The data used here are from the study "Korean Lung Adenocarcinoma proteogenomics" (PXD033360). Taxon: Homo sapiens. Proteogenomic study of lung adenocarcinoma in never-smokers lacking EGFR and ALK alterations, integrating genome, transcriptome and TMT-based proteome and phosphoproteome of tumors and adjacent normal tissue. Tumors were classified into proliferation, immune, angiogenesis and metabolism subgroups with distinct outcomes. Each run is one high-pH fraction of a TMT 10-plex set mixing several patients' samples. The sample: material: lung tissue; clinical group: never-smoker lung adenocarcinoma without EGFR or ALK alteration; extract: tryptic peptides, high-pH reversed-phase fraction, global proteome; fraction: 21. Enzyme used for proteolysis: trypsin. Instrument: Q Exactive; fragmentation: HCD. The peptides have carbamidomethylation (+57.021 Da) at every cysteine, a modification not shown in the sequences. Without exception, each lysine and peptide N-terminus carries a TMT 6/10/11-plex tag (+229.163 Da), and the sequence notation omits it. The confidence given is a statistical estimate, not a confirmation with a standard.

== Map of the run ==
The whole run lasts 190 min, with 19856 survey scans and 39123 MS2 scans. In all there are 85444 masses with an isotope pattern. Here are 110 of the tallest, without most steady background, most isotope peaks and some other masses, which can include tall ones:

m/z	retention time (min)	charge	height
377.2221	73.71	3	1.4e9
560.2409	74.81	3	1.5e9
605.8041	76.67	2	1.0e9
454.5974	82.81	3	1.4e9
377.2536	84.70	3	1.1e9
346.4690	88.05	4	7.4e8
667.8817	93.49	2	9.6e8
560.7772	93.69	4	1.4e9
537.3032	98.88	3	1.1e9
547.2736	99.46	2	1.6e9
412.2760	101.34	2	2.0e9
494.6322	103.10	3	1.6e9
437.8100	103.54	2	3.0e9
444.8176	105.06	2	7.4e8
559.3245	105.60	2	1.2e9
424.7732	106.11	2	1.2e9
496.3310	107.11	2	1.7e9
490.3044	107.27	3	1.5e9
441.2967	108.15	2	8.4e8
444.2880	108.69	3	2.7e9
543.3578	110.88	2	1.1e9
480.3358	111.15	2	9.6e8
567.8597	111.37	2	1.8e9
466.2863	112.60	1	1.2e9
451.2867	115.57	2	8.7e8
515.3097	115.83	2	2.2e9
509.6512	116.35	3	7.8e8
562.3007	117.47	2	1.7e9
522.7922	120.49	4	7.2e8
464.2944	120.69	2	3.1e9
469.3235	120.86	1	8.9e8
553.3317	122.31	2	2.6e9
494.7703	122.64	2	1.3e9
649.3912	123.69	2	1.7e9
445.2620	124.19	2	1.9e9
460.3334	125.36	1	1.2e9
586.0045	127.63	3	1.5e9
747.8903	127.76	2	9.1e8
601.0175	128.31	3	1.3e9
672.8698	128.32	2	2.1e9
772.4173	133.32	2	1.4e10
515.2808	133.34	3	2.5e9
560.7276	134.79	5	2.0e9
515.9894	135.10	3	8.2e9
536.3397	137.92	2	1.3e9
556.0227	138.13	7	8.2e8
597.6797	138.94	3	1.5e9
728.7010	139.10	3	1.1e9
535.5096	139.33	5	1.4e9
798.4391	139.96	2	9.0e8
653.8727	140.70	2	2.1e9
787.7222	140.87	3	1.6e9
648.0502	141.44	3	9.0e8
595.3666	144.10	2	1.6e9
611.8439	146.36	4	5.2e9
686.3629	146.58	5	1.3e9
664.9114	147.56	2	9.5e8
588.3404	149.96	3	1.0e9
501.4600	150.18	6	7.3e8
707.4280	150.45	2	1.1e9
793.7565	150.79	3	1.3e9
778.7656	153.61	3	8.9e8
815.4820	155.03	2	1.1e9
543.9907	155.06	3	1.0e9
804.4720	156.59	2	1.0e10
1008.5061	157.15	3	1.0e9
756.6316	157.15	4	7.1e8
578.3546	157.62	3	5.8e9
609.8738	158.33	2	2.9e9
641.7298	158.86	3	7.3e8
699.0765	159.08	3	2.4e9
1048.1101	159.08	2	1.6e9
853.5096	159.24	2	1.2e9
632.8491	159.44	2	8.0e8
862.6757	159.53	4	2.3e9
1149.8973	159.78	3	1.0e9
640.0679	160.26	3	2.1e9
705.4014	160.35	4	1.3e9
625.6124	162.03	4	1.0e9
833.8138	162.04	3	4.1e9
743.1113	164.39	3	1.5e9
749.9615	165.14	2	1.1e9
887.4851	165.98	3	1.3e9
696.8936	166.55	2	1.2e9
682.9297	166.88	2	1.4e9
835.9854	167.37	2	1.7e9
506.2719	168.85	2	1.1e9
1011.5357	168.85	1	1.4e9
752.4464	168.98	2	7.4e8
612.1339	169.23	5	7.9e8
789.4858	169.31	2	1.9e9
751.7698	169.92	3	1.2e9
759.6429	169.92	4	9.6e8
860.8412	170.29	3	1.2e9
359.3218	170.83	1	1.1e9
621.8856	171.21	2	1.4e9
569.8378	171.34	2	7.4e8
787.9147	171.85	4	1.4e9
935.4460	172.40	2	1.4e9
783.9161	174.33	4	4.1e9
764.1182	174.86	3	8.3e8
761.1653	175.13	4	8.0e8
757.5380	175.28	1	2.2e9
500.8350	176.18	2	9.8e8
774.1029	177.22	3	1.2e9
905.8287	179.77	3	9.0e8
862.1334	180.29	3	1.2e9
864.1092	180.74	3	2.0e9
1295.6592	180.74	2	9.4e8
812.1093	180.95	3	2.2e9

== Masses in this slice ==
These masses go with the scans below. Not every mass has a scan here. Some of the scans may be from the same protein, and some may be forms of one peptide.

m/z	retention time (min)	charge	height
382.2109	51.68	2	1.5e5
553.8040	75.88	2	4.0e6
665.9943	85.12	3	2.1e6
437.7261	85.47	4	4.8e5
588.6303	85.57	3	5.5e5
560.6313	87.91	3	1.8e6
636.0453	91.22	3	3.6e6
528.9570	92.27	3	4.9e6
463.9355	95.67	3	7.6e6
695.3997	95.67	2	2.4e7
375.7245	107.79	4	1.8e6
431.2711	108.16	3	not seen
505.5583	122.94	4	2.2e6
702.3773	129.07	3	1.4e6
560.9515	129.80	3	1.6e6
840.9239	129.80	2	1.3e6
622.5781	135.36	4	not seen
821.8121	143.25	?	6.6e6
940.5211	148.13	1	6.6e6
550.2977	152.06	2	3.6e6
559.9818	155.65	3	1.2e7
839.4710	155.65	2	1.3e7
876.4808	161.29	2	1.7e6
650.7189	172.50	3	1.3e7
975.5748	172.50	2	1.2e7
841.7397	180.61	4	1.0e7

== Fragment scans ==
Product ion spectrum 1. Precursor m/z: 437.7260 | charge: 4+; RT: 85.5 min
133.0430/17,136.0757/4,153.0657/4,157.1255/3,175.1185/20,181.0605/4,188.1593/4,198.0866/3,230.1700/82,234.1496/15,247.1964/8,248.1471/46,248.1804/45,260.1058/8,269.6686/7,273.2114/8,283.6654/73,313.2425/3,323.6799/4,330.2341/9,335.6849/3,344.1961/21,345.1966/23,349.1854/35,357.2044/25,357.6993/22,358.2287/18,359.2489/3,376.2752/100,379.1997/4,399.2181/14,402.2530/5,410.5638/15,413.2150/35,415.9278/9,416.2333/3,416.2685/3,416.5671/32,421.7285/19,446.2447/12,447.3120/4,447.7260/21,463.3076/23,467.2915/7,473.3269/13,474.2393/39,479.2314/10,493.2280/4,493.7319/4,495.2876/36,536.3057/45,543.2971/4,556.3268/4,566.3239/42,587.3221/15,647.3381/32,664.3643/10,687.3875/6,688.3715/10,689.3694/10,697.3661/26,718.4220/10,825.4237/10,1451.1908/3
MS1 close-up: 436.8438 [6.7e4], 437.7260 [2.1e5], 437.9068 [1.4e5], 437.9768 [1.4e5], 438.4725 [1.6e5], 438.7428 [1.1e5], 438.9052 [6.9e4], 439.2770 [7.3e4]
Proposed sequence: QHAMQCVQCK
Assignment confidence: 0.99
Fragment ions: 133.04 is imm(C(cam)) | 230.17 is cleaved tag | 248.15 is b2^2 | 260.11 is internal-MQ | 283.67 is b3^2 | 330.23 is a1 | 349.19 is b4^2 | 358.23 is b1 | 359.25 is y1-NH3 | 376.28 is y1 | 413.22 is b5^2 | 467.29 is a2 | 493.23 is b6^2 | 493.73 is b6^2+i | 495.29 is b2 | 536.31 is y2 | 566.32 is b3 | 647.34 is y3-NH3 | 664.36 is y3 | 697.37 is b4 | 825.42 is b5

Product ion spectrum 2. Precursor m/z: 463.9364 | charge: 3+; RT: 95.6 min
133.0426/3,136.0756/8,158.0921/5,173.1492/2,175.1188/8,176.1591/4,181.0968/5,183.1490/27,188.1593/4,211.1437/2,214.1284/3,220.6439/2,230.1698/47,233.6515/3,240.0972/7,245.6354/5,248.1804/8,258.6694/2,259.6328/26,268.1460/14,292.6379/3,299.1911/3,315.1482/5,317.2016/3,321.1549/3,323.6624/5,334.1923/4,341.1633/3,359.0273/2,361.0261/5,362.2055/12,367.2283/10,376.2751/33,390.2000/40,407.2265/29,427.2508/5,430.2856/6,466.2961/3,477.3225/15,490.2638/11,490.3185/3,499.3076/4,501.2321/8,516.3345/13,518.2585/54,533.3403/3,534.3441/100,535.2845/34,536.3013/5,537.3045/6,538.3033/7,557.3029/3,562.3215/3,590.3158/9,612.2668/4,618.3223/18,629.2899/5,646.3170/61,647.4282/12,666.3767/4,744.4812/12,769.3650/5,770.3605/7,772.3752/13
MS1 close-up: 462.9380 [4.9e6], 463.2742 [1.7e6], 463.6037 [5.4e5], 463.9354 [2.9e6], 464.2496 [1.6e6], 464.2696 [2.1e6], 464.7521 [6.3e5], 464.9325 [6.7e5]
Proposed sequence: CQQPIGTK
Assignment confidence: 0.99
Fragment ions: 133.04 is imm(C(cam)) | 183.15 is internal-PI-CO | 211.14 is internal-PI | 230.17 is cleaved tag | 258.67 is y3-H2O^2 | 362.21 is a1 | 376.28 is y1 | 390.20 is b1 | 477.32 is y2 | 490.26 is a2 | 501.23 is b2-NH3 | 516.33 is y3-H2O | 518.26 is b2 | 534.34 is y3 | 618.32 is a3 | 629.29 is b3-NH3 | 646.32 is b3 | 647.43 is y4 | 744.48 is y5

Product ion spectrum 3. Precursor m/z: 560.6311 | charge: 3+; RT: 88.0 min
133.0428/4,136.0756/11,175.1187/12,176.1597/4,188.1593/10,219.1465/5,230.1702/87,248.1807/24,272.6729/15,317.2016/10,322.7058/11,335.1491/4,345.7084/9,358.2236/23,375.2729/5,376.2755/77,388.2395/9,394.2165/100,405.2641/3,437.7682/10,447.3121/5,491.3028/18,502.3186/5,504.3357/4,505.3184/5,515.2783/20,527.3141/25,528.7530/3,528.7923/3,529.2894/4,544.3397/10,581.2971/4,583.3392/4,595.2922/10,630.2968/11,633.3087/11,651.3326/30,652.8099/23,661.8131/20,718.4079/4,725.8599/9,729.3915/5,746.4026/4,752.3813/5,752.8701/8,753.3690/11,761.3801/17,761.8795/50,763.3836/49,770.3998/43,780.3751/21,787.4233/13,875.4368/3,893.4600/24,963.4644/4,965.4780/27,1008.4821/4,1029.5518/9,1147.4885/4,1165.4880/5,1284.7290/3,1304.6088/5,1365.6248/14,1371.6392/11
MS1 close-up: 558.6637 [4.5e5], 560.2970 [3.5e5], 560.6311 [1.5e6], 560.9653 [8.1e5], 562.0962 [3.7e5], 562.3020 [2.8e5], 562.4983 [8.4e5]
Proposed sequence: SARQDLECDK
Assignment confidence: 0.99
Fragment ions: 133.04 is imm(C(cam)) | 230.17 is cleaved tag | 272.67 is b3^2 | 317.20 is b1 | 376.28 is y1 | 388.24 is b2 | 394.22 is b5^2 | 491.30 is y2 | 515.28 is b7^2 | 527.31 is b3-NH3 | 544.34 is b3 | 595.29 is b8^2 | 651.33 is y3 | 652.81 is b9^2 | 770.40 is b5-NH3 | 780.38 is y4 | 787.42 is b5 | 893.46 is y5 | 1008.48 is y6 | 1029.55 is b7 | 1304.61 is b9

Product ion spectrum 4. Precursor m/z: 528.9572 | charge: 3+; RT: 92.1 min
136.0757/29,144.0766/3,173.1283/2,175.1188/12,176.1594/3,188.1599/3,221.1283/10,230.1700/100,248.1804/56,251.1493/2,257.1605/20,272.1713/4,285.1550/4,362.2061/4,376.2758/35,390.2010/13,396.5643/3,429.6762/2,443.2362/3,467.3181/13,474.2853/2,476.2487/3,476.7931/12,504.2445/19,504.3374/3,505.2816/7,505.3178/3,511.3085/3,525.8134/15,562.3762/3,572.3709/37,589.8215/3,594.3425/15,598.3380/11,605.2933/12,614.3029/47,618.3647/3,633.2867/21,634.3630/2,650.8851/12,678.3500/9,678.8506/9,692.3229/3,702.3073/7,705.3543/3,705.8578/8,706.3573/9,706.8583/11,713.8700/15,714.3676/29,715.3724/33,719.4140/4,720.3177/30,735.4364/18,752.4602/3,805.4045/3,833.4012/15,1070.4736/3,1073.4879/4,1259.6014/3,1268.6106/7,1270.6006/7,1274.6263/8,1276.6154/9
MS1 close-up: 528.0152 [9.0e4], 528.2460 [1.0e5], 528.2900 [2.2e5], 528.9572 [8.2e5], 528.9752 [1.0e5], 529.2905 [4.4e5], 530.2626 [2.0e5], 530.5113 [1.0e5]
Proposed sequence: CNESLYGRK
Assignment confidence: 0.99
Fragment ions: 136.08 is imm(Y) | 230.17 is cleaved tag | 362.21 is a1 | 376.28 is y1 | 390.20 is b1 | 476.25 is a2 | 476.79 is y6^2 | 504.24 is b2 | 572.37 is y3-NH3 | 589.82 is y8-NH3^2 | 598.34 is y8^2 | 605.29 is b8^2 | 633.29 is b3 | 692.32 is a4 | 702.31 is b4-H2O | 720.32 is b4 | 735.44 is y4-NH3 | 752.46 is y4 | 805.40 is a5 | 833.40 is b5

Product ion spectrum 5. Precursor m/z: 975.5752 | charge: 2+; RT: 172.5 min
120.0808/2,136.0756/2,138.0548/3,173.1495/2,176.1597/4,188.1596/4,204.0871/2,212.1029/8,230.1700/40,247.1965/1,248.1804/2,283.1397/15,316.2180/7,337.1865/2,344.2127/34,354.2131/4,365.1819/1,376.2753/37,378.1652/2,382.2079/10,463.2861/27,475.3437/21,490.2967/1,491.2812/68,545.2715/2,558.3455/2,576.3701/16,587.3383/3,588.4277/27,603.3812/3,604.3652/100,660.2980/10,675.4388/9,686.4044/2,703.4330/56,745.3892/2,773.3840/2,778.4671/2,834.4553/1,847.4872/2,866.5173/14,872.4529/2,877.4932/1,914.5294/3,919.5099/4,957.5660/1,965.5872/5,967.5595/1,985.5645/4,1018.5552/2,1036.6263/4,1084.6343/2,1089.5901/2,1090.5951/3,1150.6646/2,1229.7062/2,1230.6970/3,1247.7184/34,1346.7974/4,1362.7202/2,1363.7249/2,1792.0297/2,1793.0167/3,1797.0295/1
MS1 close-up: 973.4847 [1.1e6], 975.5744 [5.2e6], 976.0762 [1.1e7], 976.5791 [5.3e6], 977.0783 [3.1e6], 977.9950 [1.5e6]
Proposed sequence: NFLVPNAVYDIVK
Assignment confidence: 0.99
Fragment ions: 120.08 is imm(F) | 136.08 is imm(Y) | 212.10 is internal-PN | 230.17 is cleaved tag | 283.14 is internal-PNA | 316.22 is a1 | 344.21 is b1 | 376.28 is y1 | 378.17 is internal-VYD | 382.21 is internal-VPNA | 463.29 is a2 | 475.34 is y2 | 491.28 is b2 | 545.27 is internal-PNAVY | 576.37 is a3 | 587.34 is b3-NH3 | 588.43 is y3 | 604.37 is b3 | 660.30 is internal-PNAVYD | 675.44 is a4 | 686.40 is b4-NH3 | 703.43 is b4 | 866.52 is y5 | 914.53 is b6 | 957.57 is a7 | 965.59 is y6 | 967.56 is b7-H2O | 985.56 is b7 | 1036.63 is y7 | 1084.63 is b8 | 1150.66 is y8 | 1230.70 is y9-NH3 | 1346.80 is y10 | 1362.72 is b10 | 1363.72 is b10+i

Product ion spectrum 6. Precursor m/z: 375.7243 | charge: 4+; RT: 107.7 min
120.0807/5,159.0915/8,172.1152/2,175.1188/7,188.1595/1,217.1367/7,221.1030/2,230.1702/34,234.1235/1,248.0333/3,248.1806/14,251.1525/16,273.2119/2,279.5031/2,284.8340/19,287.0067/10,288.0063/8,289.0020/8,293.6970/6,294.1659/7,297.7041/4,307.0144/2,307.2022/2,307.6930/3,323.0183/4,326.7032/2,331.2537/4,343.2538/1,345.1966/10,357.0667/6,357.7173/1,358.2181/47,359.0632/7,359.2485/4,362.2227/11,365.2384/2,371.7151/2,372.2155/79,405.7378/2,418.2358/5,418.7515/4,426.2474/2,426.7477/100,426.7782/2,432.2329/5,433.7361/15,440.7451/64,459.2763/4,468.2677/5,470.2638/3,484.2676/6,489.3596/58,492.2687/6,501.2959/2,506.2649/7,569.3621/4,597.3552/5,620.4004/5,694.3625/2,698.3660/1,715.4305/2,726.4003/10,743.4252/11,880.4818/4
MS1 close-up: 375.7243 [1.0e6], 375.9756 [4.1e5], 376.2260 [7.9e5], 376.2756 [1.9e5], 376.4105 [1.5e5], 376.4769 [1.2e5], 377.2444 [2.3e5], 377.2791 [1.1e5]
Proposed sequence: DRLEHMLK
Assignment confidence: 0.99
Fragment ions: 230.17 is cleaved tag | 251.15 is b2^2 | 294.17 is b5^3 | 307.69 is b3^2 | 345.20 is b1 | 359.25 is y1-NH3 | 372.22 is b4^2 | 432.23 is b5-NH3^2 | 440.75 is b5^2 | 484.27 is b2-NH3 | 489.36 is y2 | 501.30 is b2 | 506.26 is b6^2 | 597.36 is b3-NH3 | 620.40 is y3 | 715.43 is a4 | 726.40 is b4-NH3 | 743.43 is b4 | 880.48 is b5

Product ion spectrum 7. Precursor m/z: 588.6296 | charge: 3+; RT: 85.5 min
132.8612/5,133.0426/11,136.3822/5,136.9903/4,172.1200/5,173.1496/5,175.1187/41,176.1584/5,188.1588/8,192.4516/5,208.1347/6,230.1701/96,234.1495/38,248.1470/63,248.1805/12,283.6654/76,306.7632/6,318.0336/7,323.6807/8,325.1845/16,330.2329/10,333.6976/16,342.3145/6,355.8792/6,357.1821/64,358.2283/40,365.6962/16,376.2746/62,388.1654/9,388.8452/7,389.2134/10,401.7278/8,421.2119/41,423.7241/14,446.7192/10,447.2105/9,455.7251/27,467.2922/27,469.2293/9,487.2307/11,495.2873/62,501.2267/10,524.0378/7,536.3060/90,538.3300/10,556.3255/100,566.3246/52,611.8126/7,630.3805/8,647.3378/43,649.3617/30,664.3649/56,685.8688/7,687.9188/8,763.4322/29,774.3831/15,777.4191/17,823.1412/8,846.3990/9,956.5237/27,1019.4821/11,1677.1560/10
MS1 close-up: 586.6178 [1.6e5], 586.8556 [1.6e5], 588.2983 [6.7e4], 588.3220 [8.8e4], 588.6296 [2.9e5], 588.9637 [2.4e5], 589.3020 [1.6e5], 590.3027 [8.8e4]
Compared with scan 1, this peptide measures about 15.99 Da heavier. The peaks in common include scan 1's b1, b2, b2^2, b3, b3^2, y1, y2 and y3. Moved by the same mass, divided by the ion's charge: scan 1's b4^2 to 357.18, b5^2 to 421.21, b6^2 to 501.23.
Proposed sequence: QHAM(+15.99)QCVQCK
Assignment confidence: 0.99
Fragment ions: 133.04 is imm(C(cam)) | 230.17 is cleaved tag | 248.15 is b2^2 | 283.67 is b3^2 | 330.23 is a1 | 357.18 is b4^2 | 358.23 is b1 | 376.27 is y1 | 388.17 is internal-QCV | 421.21 is b5^2 | 467.29 is a2 | 495.29 is b2 | 501.23 is b6^2 | 536.31 is y2 | 538.33 is a3 | 566.32 is b3 | 647.34 is y3-NH3 | 649.36 is b4-CH4SO | 664.36 is y3 | 763.43 is y4 | 777.42 is b5-CH4SO

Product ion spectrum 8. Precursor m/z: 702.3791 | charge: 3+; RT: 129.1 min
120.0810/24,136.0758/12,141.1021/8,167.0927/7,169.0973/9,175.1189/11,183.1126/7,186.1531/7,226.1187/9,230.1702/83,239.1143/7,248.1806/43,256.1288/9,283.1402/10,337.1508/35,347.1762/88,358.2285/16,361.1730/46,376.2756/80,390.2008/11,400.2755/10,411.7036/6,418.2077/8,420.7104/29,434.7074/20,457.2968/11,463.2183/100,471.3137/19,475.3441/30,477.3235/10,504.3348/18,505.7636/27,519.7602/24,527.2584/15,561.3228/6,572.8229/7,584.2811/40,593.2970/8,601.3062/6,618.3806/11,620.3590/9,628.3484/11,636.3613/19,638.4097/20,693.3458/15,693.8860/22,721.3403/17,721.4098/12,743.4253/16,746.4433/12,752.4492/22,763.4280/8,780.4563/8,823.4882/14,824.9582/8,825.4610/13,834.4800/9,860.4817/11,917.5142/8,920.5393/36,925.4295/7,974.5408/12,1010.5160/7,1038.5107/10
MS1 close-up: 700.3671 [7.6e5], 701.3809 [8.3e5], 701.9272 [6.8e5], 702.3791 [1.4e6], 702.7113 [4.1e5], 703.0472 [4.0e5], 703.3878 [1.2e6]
Proposed sequence: CHGHFGLFPANYVK
Assignment confidence: 0.99
Fragment ions: 120.08 is imm(F) | 136.08 is imm(Y) | 141.10 is internal-PA-CO | 169.10 is internal-PA | 230.17 is cleaved tag | 283.14 is internal-PAN | 361.17 is b4^2 | 376.28 is y1 | 390.20 is b1 | 434.71 is b5^2 | 463.22 is b6^2 | 475.34 is y2 | 519.76 is b7^2 | 527.26 is b2 | 584.28 is b3 | 593.30 is b8^2 | 638.41 is y3 | 693.35 is a4 | 721.34 is b4 | 752.45 is y4 | 823.49 is y5 | 920.54 is y6 | 925.43 is b6 | 1010.52 is a7 | 1038.51 is b7

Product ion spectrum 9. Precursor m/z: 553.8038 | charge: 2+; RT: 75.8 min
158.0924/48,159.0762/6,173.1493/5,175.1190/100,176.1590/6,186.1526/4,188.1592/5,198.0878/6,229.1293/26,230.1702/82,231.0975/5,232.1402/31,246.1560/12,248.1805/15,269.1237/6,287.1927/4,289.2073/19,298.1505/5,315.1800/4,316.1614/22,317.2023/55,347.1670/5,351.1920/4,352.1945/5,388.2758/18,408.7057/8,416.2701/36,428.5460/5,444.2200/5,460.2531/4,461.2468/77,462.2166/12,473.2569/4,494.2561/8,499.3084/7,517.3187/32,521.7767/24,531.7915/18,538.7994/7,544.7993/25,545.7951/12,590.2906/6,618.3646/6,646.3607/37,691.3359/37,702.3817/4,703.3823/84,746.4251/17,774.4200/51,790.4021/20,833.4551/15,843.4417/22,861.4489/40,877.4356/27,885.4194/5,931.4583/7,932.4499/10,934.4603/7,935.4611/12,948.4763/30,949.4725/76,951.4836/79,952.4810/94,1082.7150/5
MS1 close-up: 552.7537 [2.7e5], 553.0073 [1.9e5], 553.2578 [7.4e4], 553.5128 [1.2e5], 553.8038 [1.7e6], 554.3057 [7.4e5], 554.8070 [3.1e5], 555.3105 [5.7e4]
Proposed sequence: SVTEGASAR
Assignment confidence: 0.99
Fragment ions: 158.09 is y1-NH3 | 159.08 is internal-AS | 175.12 is y1 | 229.13 is y2-NH3 | 230.17 is cleaved tag | 231.10 is internal-TE | 246.16 is y2 | 289.21 is a1 | 315.18 is y3-H2O | 316.16 is y3-NH3 | 317.20 is b1 | 388.28 is a2 | 416.27 is b2 | 444.22 is y5-NH3 | 461.25 is y5 | 499.31 is b3-H2O | 517.32 is b3 | 544.80 is precursor-H2O^2 | 590.29 is y6 | 618.36 is a4 | 646.36 is b4 | 691.34 is y7 | 703.38 is b5 | 746.43 is a6 | 774.42 is b6 | 790.40 is y8 | 833.46 is a7 | 843.44 is b7-H2O | 861.45 is b7

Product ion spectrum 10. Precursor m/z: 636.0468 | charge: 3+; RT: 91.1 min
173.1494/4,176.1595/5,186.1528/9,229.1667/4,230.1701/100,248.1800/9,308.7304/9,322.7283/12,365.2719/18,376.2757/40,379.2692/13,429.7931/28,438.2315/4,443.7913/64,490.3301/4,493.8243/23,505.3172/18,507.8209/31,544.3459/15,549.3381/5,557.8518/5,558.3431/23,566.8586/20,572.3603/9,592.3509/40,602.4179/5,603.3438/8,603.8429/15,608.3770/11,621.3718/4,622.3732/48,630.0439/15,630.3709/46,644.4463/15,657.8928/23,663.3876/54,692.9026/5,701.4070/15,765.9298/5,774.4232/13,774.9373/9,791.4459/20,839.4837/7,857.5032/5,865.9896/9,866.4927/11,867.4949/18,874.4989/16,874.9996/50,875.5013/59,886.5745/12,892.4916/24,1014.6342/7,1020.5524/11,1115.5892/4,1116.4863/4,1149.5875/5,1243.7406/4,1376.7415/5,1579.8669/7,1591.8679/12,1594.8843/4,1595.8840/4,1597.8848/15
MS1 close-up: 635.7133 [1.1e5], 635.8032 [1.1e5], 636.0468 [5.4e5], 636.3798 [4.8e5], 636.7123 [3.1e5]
Proposed sequence: GKIEQTQASEK
Assignment confidence: 0.99
Fragment ions: 230.17 is cleaved tag | 322.73 is b2^2 | 376.28 is y1 | 379.27 is b3^2 | 443.79 is b4^2 | 505.32 is y2 | 507.82 is b5^2 | 549.34 is b6-H2O^2 | 558.34 is b6^2 | 592.35 is y3 | 622.37 is b7^2 | 630.04 is precursor-H2O^3 | 630.37 is precursor-NH3^3 | 644.45 is b2 | 657.89 is b8^2 | 663.39 is y4 | 701.41 is b9^2 | 765.93 is b10^2 | 774.42 is y5-NH3 | 791.45 is y5 | 886.57 is b4 | 892.49 is y6 | 1014.63 is b5 | 1020.55 is y7 | 1149.59 is y8 | 1243.74 is b7

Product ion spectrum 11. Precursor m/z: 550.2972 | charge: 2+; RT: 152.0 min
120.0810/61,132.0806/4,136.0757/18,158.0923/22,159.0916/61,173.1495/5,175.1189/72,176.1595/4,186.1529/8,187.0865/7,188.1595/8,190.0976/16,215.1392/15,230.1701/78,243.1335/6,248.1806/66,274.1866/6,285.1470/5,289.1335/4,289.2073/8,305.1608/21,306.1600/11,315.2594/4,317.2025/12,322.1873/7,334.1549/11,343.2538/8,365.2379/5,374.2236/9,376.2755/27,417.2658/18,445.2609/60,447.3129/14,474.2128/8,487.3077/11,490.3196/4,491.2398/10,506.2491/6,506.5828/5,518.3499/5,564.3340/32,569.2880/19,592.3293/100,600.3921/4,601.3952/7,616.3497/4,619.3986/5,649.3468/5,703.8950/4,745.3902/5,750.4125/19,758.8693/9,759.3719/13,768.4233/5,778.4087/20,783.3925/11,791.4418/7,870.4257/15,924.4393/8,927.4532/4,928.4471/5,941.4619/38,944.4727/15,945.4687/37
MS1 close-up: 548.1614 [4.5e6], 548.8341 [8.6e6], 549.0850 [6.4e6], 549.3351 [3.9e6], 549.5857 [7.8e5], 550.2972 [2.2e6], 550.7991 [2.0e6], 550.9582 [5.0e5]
Proposed sequence: SGAFWFR
Assignment confidence: 0.98
Fragment ions: 120.08 is imm(F) | 158.09 is y1-NH3 | 159.09 is imm(W) | 175.12 is y1 | 230.17 is cleaved tag | 289.21 is a1 | 305.16 is y2-NH3 | 306.16 is internal-FW-CO | 317.20 is b1 | 322.19 is y2 | 334.15 is internal-FW | 374.22 is b2 | 417.27 is a3 | 445.26 is b3 | 491.24 is y3-NH3 | 564.33 is a4 | 592.33 is b4 | 750.41 is a5 | 778.41 is b5 | 783.39 is y6

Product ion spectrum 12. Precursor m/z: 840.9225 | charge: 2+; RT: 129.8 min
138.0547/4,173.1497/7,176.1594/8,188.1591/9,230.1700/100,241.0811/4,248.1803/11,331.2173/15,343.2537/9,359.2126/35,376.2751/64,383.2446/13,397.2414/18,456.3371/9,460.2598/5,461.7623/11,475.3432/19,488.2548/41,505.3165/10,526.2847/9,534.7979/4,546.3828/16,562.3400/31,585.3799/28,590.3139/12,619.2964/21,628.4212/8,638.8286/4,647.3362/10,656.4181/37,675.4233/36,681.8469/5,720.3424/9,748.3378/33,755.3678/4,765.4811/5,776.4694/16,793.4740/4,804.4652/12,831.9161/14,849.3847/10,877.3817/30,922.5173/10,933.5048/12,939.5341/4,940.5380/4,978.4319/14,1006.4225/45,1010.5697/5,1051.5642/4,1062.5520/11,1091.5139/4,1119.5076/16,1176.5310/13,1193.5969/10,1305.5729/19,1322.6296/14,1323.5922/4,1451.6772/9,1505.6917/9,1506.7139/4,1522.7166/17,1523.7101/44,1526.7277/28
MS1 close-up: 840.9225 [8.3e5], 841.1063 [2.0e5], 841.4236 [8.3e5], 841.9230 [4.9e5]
Proposed sequence: EEMEEELGEK
Assignment confidence: 0.99
Fragment ions: 230.17 is cleaved tag | 331.22 is a1 | 359.21 is b1 | 376.28 is y1 | 460.26 is a2 | 488.25 is b2 | 505.32 is y2 | 562.34 is y3 | 619.30 is b3 | 675.42 is y4 | 720.34 is a4 | 748.34 is b4 | 804.47 is y5 | 831.92 is precursor-H2O^2 | 849.38 is a5 | 877.38 is b5 | 933.50 is y6 | 978.43 is a6 | 1006.42 is b6 | 1062.55 is y7 | 1091.51 is a7 | 1119.51 is b7 | 1176.53 is b8 | 1193.60 is y8 | 1305.57 is b9 | 1322.63 is y9

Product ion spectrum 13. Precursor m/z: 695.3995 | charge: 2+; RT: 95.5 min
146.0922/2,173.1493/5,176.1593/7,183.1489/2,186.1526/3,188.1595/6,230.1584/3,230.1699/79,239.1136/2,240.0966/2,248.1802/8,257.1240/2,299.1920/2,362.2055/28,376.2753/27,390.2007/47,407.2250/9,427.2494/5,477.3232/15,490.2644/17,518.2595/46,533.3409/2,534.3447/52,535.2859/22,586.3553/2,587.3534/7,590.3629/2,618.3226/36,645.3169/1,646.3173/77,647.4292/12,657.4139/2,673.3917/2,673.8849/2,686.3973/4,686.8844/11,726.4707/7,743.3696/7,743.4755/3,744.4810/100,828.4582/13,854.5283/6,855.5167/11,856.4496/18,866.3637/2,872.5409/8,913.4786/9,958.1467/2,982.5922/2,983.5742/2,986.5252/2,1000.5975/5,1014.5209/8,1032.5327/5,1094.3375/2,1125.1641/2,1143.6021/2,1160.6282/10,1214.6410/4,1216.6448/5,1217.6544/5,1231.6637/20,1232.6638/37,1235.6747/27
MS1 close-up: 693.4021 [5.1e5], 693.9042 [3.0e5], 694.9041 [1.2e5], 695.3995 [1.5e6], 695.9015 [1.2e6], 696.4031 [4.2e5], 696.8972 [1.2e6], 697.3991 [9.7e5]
The same neutral mass as scan 2, at another charge and at about the same time. The peaks in common include scan 2's b1, b2, b3, y1, y2, y3, y4 and y5.
Proposed sequence: CQQPIGTK
Assignment confidence: 0.99
Fragment ions: 230.17 is cleaved tag | 257.12 is internal-QQ | 362.21 is a1 | 376.28 is y1 | 390.20 is b1 | 477.32 is y2 | 490.26 is a2 | 518.26 is b2 | 534.34 is y3 | 618.32 is a3 | 646.32 is b3 | 647.43 is y4 | 686.40 is precursor-H2O^2 | 686.88 is precursor-NH3^2 | 726.47 is y5-H2O | 743.37 is b4 | 744.48 is y5 | 828.46 is a5 | 854.53 is y6-H2O | 855.52 is y6-NH3 | 856.45 is b5 | 872.54 is y6 | 913.48 is b6 | 982.59 is y7-H2O | 983.57 is y7-NH3 | 986.53 is a7 | 1000.60 is y7 | 1014.52 is b7

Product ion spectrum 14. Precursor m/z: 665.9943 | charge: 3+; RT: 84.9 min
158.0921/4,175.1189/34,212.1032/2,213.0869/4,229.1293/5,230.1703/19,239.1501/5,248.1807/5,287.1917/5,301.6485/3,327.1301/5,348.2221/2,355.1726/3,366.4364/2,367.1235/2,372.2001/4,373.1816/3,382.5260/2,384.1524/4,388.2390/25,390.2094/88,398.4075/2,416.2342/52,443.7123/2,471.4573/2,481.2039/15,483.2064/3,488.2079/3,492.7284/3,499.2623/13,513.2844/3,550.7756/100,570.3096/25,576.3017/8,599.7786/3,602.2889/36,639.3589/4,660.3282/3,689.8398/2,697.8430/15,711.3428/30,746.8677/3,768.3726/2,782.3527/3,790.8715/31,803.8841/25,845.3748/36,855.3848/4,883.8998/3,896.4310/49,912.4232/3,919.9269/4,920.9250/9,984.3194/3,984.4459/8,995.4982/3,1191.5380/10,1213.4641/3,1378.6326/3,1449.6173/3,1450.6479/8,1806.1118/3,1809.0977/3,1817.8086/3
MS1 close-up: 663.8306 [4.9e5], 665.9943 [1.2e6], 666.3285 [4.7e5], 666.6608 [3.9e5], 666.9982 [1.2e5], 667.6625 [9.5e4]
Proposed sequence: GEPGPNDVRGGEPDGSAR
Assignment confidence: 0.99
Fragment ions: 158.09 is y1-NH3 | 175.12 is y1 | 212.10 is internal-PN | 213.09 is internal-PD | 229.13 is y2-NH3 | 230.17 is cleaved tag | 287.19 is b1 | 301.65 is y6^2 | 327.13 is internal-PND | 372.20 is y4-H2O | 373.18 is y4-NH3 | 384.15 is internal-GPND | 388.24 is a2 | 390.21 is y4 | 416.23 is b2 | 481.20 is internal-PGPND | 488.21 is y5-NH3 | 492.73 is y10-NH3^2 | 513.28 is b3 | 550.78 is y11^2 | 570.31 is b4 | 576.30 is b9^2 | 599.78 is y12-NH3^2 | 602.29 is y6 | 697.84 is b12^2 | 790.87 is y16^2 | 803.88 is b14^2 | 845.37 is y9 | 896.43 is b7 | 984.45 is y10-NH3 | 995.50 is b8

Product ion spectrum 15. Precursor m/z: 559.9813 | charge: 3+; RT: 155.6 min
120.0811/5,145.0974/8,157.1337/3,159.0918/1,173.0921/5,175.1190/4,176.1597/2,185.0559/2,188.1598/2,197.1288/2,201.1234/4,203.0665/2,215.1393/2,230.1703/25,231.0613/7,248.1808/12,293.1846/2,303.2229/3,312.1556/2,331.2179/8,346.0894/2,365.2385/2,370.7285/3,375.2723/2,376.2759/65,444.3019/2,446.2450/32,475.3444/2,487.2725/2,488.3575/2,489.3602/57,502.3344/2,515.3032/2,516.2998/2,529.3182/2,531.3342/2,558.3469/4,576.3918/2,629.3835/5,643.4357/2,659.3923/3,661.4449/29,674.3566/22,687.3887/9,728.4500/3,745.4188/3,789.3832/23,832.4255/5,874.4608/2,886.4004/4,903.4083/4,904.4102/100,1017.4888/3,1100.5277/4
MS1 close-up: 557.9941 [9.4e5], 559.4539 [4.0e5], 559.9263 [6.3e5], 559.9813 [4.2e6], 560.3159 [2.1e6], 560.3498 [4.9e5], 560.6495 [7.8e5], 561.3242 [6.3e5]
Proposed sequence: TDLDDDITALK
Assignment confidence: 0.99
Fragment ions: 145.10 is internal-TA-CO | 173.09 is internal-TA | 197.13 is internal-IT-H2O | 203.07 is internal-DD-CO | 215.14 is internal-IT | 230.17 is cleaved tag | 231.06 is internal-DD | 303.22 is a1 | 331.22 is b1 | 346.09 is internal-DDD | 376.28 is y1 | 446.25 is b2 | 489.36 is y2 | 531.33 is a3 | 643.44 is y4-H2O | 661.44 is y4 | 674.36 is b4 | 789.38 is b5 | 886.40 is b6-H2O | 904.41 is b6 | 1017.49 is b7 | 1100.53 is b8-H2O

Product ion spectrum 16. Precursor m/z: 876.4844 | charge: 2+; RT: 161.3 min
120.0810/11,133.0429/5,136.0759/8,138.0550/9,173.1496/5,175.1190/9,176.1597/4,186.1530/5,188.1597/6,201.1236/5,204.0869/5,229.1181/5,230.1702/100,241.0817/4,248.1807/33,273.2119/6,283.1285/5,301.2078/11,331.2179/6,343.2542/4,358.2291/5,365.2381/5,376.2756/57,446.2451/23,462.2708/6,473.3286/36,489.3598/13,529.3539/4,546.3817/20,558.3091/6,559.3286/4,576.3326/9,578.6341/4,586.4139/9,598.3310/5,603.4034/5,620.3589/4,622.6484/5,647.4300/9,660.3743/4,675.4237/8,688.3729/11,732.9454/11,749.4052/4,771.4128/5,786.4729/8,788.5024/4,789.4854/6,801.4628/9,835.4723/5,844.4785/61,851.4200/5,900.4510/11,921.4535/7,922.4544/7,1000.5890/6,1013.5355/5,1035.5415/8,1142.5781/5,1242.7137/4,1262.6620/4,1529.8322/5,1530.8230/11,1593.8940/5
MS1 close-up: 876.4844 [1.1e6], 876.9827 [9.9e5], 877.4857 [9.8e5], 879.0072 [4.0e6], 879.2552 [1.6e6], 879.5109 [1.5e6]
Proposed sequence: no peptide assigned

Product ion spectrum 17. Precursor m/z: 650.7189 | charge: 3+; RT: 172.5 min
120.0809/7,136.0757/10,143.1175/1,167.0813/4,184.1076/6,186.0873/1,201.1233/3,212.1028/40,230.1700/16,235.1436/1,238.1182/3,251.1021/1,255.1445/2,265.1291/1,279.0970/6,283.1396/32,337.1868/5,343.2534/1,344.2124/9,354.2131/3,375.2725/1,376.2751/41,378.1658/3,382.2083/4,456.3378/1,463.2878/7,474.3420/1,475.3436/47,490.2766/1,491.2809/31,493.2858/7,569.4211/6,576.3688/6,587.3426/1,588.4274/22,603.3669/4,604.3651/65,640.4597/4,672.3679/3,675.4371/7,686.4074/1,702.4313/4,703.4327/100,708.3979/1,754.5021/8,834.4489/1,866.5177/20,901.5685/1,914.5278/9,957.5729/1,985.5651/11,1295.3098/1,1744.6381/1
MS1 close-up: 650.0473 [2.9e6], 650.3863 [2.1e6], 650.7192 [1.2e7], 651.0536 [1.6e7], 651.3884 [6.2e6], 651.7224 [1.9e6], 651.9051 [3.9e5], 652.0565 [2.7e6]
Same neutral mass as scan 5, in a different charge state and at about the same time. The peaks in common include that scan's b3, b4, b6, b7, y1, y2, y3 and y5.
Proposed sequence: NFLVPNAVYDIVK
Assignment confidence: 0.99
Fragment ions: 120.08 is imm(F) | 136.08 is imm(Y) | 184.11 is internal-PN-CO | 186.09 is internal-NA | 212.10 is internal-PN | 230.17 is cleaved tag | 251.10 is internal-YD-CO | 279.10 is internal-YD | 283.14 is internal-PNA | 344.21 is b1 | 376.28 is y1 | 378.17 is internal-VYD | 382.21 is internal-VPNA | 463.29 is a2 | 475.34 is y2 | 491.28 is b2 | 576.37 is a3 | 587.34 is b3-NH3 | 588.43 is y3 | 604.37 is b3 | 675.44 is a4 | 686.41 is b4-NH3 | 703.43 is b4 | 866.52 is y5 | 914.53 is b6 | 957.57 is a7 | 985.57 is b7

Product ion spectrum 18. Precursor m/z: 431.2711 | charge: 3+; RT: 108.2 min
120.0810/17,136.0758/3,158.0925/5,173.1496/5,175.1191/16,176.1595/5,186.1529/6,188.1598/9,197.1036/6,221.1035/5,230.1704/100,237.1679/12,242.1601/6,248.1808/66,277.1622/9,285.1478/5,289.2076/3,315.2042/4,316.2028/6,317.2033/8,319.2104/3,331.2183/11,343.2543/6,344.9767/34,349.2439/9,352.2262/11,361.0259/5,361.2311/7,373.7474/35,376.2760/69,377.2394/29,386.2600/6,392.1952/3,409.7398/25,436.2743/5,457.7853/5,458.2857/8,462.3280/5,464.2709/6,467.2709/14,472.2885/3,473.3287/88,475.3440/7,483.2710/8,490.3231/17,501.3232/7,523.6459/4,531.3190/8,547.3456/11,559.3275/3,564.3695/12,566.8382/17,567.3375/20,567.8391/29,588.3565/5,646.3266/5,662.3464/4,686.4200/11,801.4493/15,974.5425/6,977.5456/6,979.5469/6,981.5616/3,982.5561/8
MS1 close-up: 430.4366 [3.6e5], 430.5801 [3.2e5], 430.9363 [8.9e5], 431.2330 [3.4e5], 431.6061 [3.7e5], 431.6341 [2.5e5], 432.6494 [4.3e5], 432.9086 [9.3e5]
Proposed sequence: FLGRDPK picked at isotope +1
Assignment confidence: 0.99
Fragment ions: 120.08 is imm(F) | 230.17 is cleaved tag | 237.17 is y2^2 | 349.24 is a1 | 352.23 is b4^2 | 376.28 is y1 | 377.24 is b1 | 409.74 is b5^2 | 457.79 is y6^2 | 458.29 is y6^2+i | 462.33 is a2 | 473.33 is y2 | 490.32 is b2 | 547.35 is b3 | 588.36 is y3 | 686.42 is b4-NH3 | 801.45 is b5-NH3

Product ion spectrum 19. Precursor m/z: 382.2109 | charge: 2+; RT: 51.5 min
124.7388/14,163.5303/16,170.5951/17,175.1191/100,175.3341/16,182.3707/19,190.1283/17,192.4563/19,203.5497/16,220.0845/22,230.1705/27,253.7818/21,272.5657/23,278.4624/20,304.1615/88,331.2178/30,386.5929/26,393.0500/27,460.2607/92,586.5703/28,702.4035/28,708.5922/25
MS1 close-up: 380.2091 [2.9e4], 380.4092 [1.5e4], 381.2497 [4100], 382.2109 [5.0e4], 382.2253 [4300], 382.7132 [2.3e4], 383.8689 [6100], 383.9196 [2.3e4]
Proposed sequence: unidentified

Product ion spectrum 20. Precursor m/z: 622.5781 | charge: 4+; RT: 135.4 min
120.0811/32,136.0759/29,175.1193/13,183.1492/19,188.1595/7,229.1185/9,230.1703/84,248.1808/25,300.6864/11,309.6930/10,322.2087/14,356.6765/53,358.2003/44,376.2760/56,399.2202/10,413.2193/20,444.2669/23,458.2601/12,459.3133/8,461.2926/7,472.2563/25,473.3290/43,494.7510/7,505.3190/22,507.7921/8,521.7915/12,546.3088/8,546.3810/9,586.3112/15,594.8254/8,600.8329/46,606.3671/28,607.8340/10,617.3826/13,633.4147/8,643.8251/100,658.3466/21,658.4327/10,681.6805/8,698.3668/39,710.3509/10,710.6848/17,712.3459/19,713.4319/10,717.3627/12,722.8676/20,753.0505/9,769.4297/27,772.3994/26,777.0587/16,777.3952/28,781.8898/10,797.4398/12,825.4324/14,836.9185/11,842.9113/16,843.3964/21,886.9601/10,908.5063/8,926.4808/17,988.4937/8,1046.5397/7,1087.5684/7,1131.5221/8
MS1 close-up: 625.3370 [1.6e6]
Proposed sequence: VDRDVEVEDFQRYTEK picked at isotope +1
Assignment confidence: 0.99
Fragment ions: 120.08 is imm(F) | 136.08 is imm(Y) | 229.12 is internal-VE | 230.17 is cleaved tag | 300.69 is b3^2 | 358.20 is b4^2 | 376.28 is y1 | 399.22 is b5-NH3^2 | 444.27 is b2 | 472.26 is b6^2 | 505.32 is y2 | 521.79 is b7^2 | 586.31 is b8^2 | 600.83 is y7^2 | 606.37 is y3 | 643.83 is b9^2 | 658.35 is y8^2 | 681.68 is y14^3 | 698.37 is b4-NH3 | 717.36 is b10^2 | 722.87 is y9^2 | 769.43 is y4 | 772.40 is y10^2 | 797.44 is b5-NH3 | 836.92 is y11^2 | 908.51 is y5-NH3 | 926.48 is b6-NH3

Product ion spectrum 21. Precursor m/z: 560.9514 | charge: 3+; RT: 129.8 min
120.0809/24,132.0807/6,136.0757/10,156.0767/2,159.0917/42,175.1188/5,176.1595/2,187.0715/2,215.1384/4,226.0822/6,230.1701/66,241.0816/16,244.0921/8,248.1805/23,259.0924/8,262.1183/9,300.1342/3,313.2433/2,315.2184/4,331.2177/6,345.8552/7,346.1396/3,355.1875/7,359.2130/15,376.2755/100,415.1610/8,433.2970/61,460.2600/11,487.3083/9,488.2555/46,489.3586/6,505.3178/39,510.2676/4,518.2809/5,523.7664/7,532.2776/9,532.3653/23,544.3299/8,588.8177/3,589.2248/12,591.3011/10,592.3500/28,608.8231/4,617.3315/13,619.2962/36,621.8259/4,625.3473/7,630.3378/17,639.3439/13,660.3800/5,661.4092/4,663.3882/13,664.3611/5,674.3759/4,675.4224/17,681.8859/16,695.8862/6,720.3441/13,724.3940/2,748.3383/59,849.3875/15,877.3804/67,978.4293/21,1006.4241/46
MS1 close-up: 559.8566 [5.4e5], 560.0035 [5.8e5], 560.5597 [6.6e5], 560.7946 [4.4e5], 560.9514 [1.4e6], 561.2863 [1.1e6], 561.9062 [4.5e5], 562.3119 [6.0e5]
Same neutral mass as scan 12, at another charge and at about the same time. The peaks in common include that scan's b2, b3, b4, b5, b6, y1, y2 and y4.
Proposed sequence: EEMEEELGEK
Assignment confidence: 0.99
Fragment ions: 187.07 is internal-GE | 230.17 is cleaved tag | 241.08 is internal-EE-H2O | 259.09 is internal-EE | 331.22 is a1 | 359.21 is b1 | 376.28 is y1 | 460.26 is a2 | 487.31 is y2-H2O | 488.26 is b2 | 505.32 is y2 | 544.33 is y3-H2O | 591.30 is a3 | 619.30 is b3 | 675.42 is y4 | 720.34 is a4 | 748.34 is b4 | 849.39 is a5 | 877.38 is b5 | 978.43 is a6 | 1006.42 is b6

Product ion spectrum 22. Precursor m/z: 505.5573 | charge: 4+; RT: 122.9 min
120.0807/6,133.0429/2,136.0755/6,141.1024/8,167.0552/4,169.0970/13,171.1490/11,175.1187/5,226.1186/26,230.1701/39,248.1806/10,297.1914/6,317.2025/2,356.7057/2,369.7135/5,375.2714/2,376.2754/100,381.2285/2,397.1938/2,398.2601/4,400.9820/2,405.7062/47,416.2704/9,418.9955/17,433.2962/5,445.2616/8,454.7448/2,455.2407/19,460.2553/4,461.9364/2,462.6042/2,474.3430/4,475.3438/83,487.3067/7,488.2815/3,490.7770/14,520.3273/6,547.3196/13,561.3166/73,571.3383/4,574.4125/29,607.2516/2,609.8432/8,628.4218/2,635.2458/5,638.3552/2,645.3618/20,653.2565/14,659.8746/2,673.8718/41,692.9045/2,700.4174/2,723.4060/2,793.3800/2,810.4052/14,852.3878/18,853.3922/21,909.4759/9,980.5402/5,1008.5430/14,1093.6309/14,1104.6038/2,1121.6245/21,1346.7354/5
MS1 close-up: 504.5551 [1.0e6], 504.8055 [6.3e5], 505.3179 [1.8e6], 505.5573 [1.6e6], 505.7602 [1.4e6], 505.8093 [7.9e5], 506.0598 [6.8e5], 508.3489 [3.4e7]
Proposed sequence: HRDGDVVLPAGVVVK
Assignment confidence: 0.99
Fragment ions: 141.10 is internal-PA-CO | 169.10 is internal-PA | 226.12 is internal-PAG | 230.17 is cleaved tag | 376.28 is y1 | 397.19 is b5-NH3^2 | 405.71 is b5^2 | 455.24 is b6^2 | 475.34 is y2 | 561.32 is b8^2 | 574.41 is y3 | 609.84 is b9^2 | 638.36 is b3 | 645.36 is b10^2 | 673.87 is b11^2 | 723.41 is b12^2 | 793.38 is b5-NH3 | 810.41 is b5 | 909.48 is b6 | 980.54 is a7 | 1008.54 is b7 | 1093.63 is a8 | 1104.60 is b8-NH3 | 1121.62 is b8 | 1346.74 is b11

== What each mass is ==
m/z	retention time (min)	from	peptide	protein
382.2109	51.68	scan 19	unknown	-
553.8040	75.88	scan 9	SVTEGASAR	CDC73
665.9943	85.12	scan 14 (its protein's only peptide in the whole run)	GEPGPNDVRGGEPDGSAR	LARP1 (rests on one peptide)
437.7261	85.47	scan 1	QHAMQCVQCK	FHL2
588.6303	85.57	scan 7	QHAM(+15.99)QCVQCK	FHL2
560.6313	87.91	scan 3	SARQDLECDK	CGN
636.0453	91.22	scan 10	GKIEQTQASEK	LAMA4
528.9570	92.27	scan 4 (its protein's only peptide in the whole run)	CNESLYGRK	FHL3 (rests on one peptide)
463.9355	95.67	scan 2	CQQPIGTK	FHL2
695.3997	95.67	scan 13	CQQPIGTK	FHL2
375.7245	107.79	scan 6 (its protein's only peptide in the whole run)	DRLEHMLK	NARS2 (rests on one peptide)
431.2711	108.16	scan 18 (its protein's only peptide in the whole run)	FLGRDPK picked at isotope +1	THOP1 (rests on one peptide)
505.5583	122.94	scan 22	HRDGDVVLPAGVVVK	SNIP1
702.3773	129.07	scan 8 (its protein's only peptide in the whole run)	CHGHFGLFPANYVK	HCLS1 (rests on one peptide)
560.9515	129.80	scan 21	EEMEEELGEK	CGN
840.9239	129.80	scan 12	EEMEEELGEK	CGN
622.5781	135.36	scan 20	VDRDVEVEDFQRYTEK picked at isotope +1	LAMA4
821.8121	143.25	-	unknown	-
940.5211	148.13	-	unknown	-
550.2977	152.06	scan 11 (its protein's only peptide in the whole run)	SGAFWFR	MFAP4 (rests on one peptide)
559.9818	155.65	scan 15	TDLDDDITALK	CDC73
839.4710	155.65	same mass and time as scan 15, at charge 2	TDLDDDITALK	CDC73
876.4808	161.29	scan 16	unknown	-
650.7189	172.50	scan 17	NFLVPNAVYDIVK	ERLIN2
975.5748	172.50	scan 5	NFLVPNAVYDIVK	ERLIN2
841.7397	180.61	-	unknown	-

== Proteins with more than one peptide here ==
- Scans 1, 2, 7 and 13: 2 peptides of Four and a half LIM domains protein 2 (FHL2, Q14192). These scans cover residues 132-139 and 157-166 of its 279 residues.
- Scans 3, 12 and 21: 2 peptides of Cingulin (CGN, Q9P2M7). These scans cover residues 597-606 and 1011-1020 of its 1203 residues.
- Scans 9 and 15: 2 peptides of Parafibromin (CDC73, Q6P1J9). These scans cover residues 199-209 and 322-330 of its 531 residues.
- Scans 10 and 20: 2 peptides of Laminin subunit alpha-4 (LAMA4, Q16363). These scans cover residues 1341-1351 and 1379-1394 of its 1823 residues.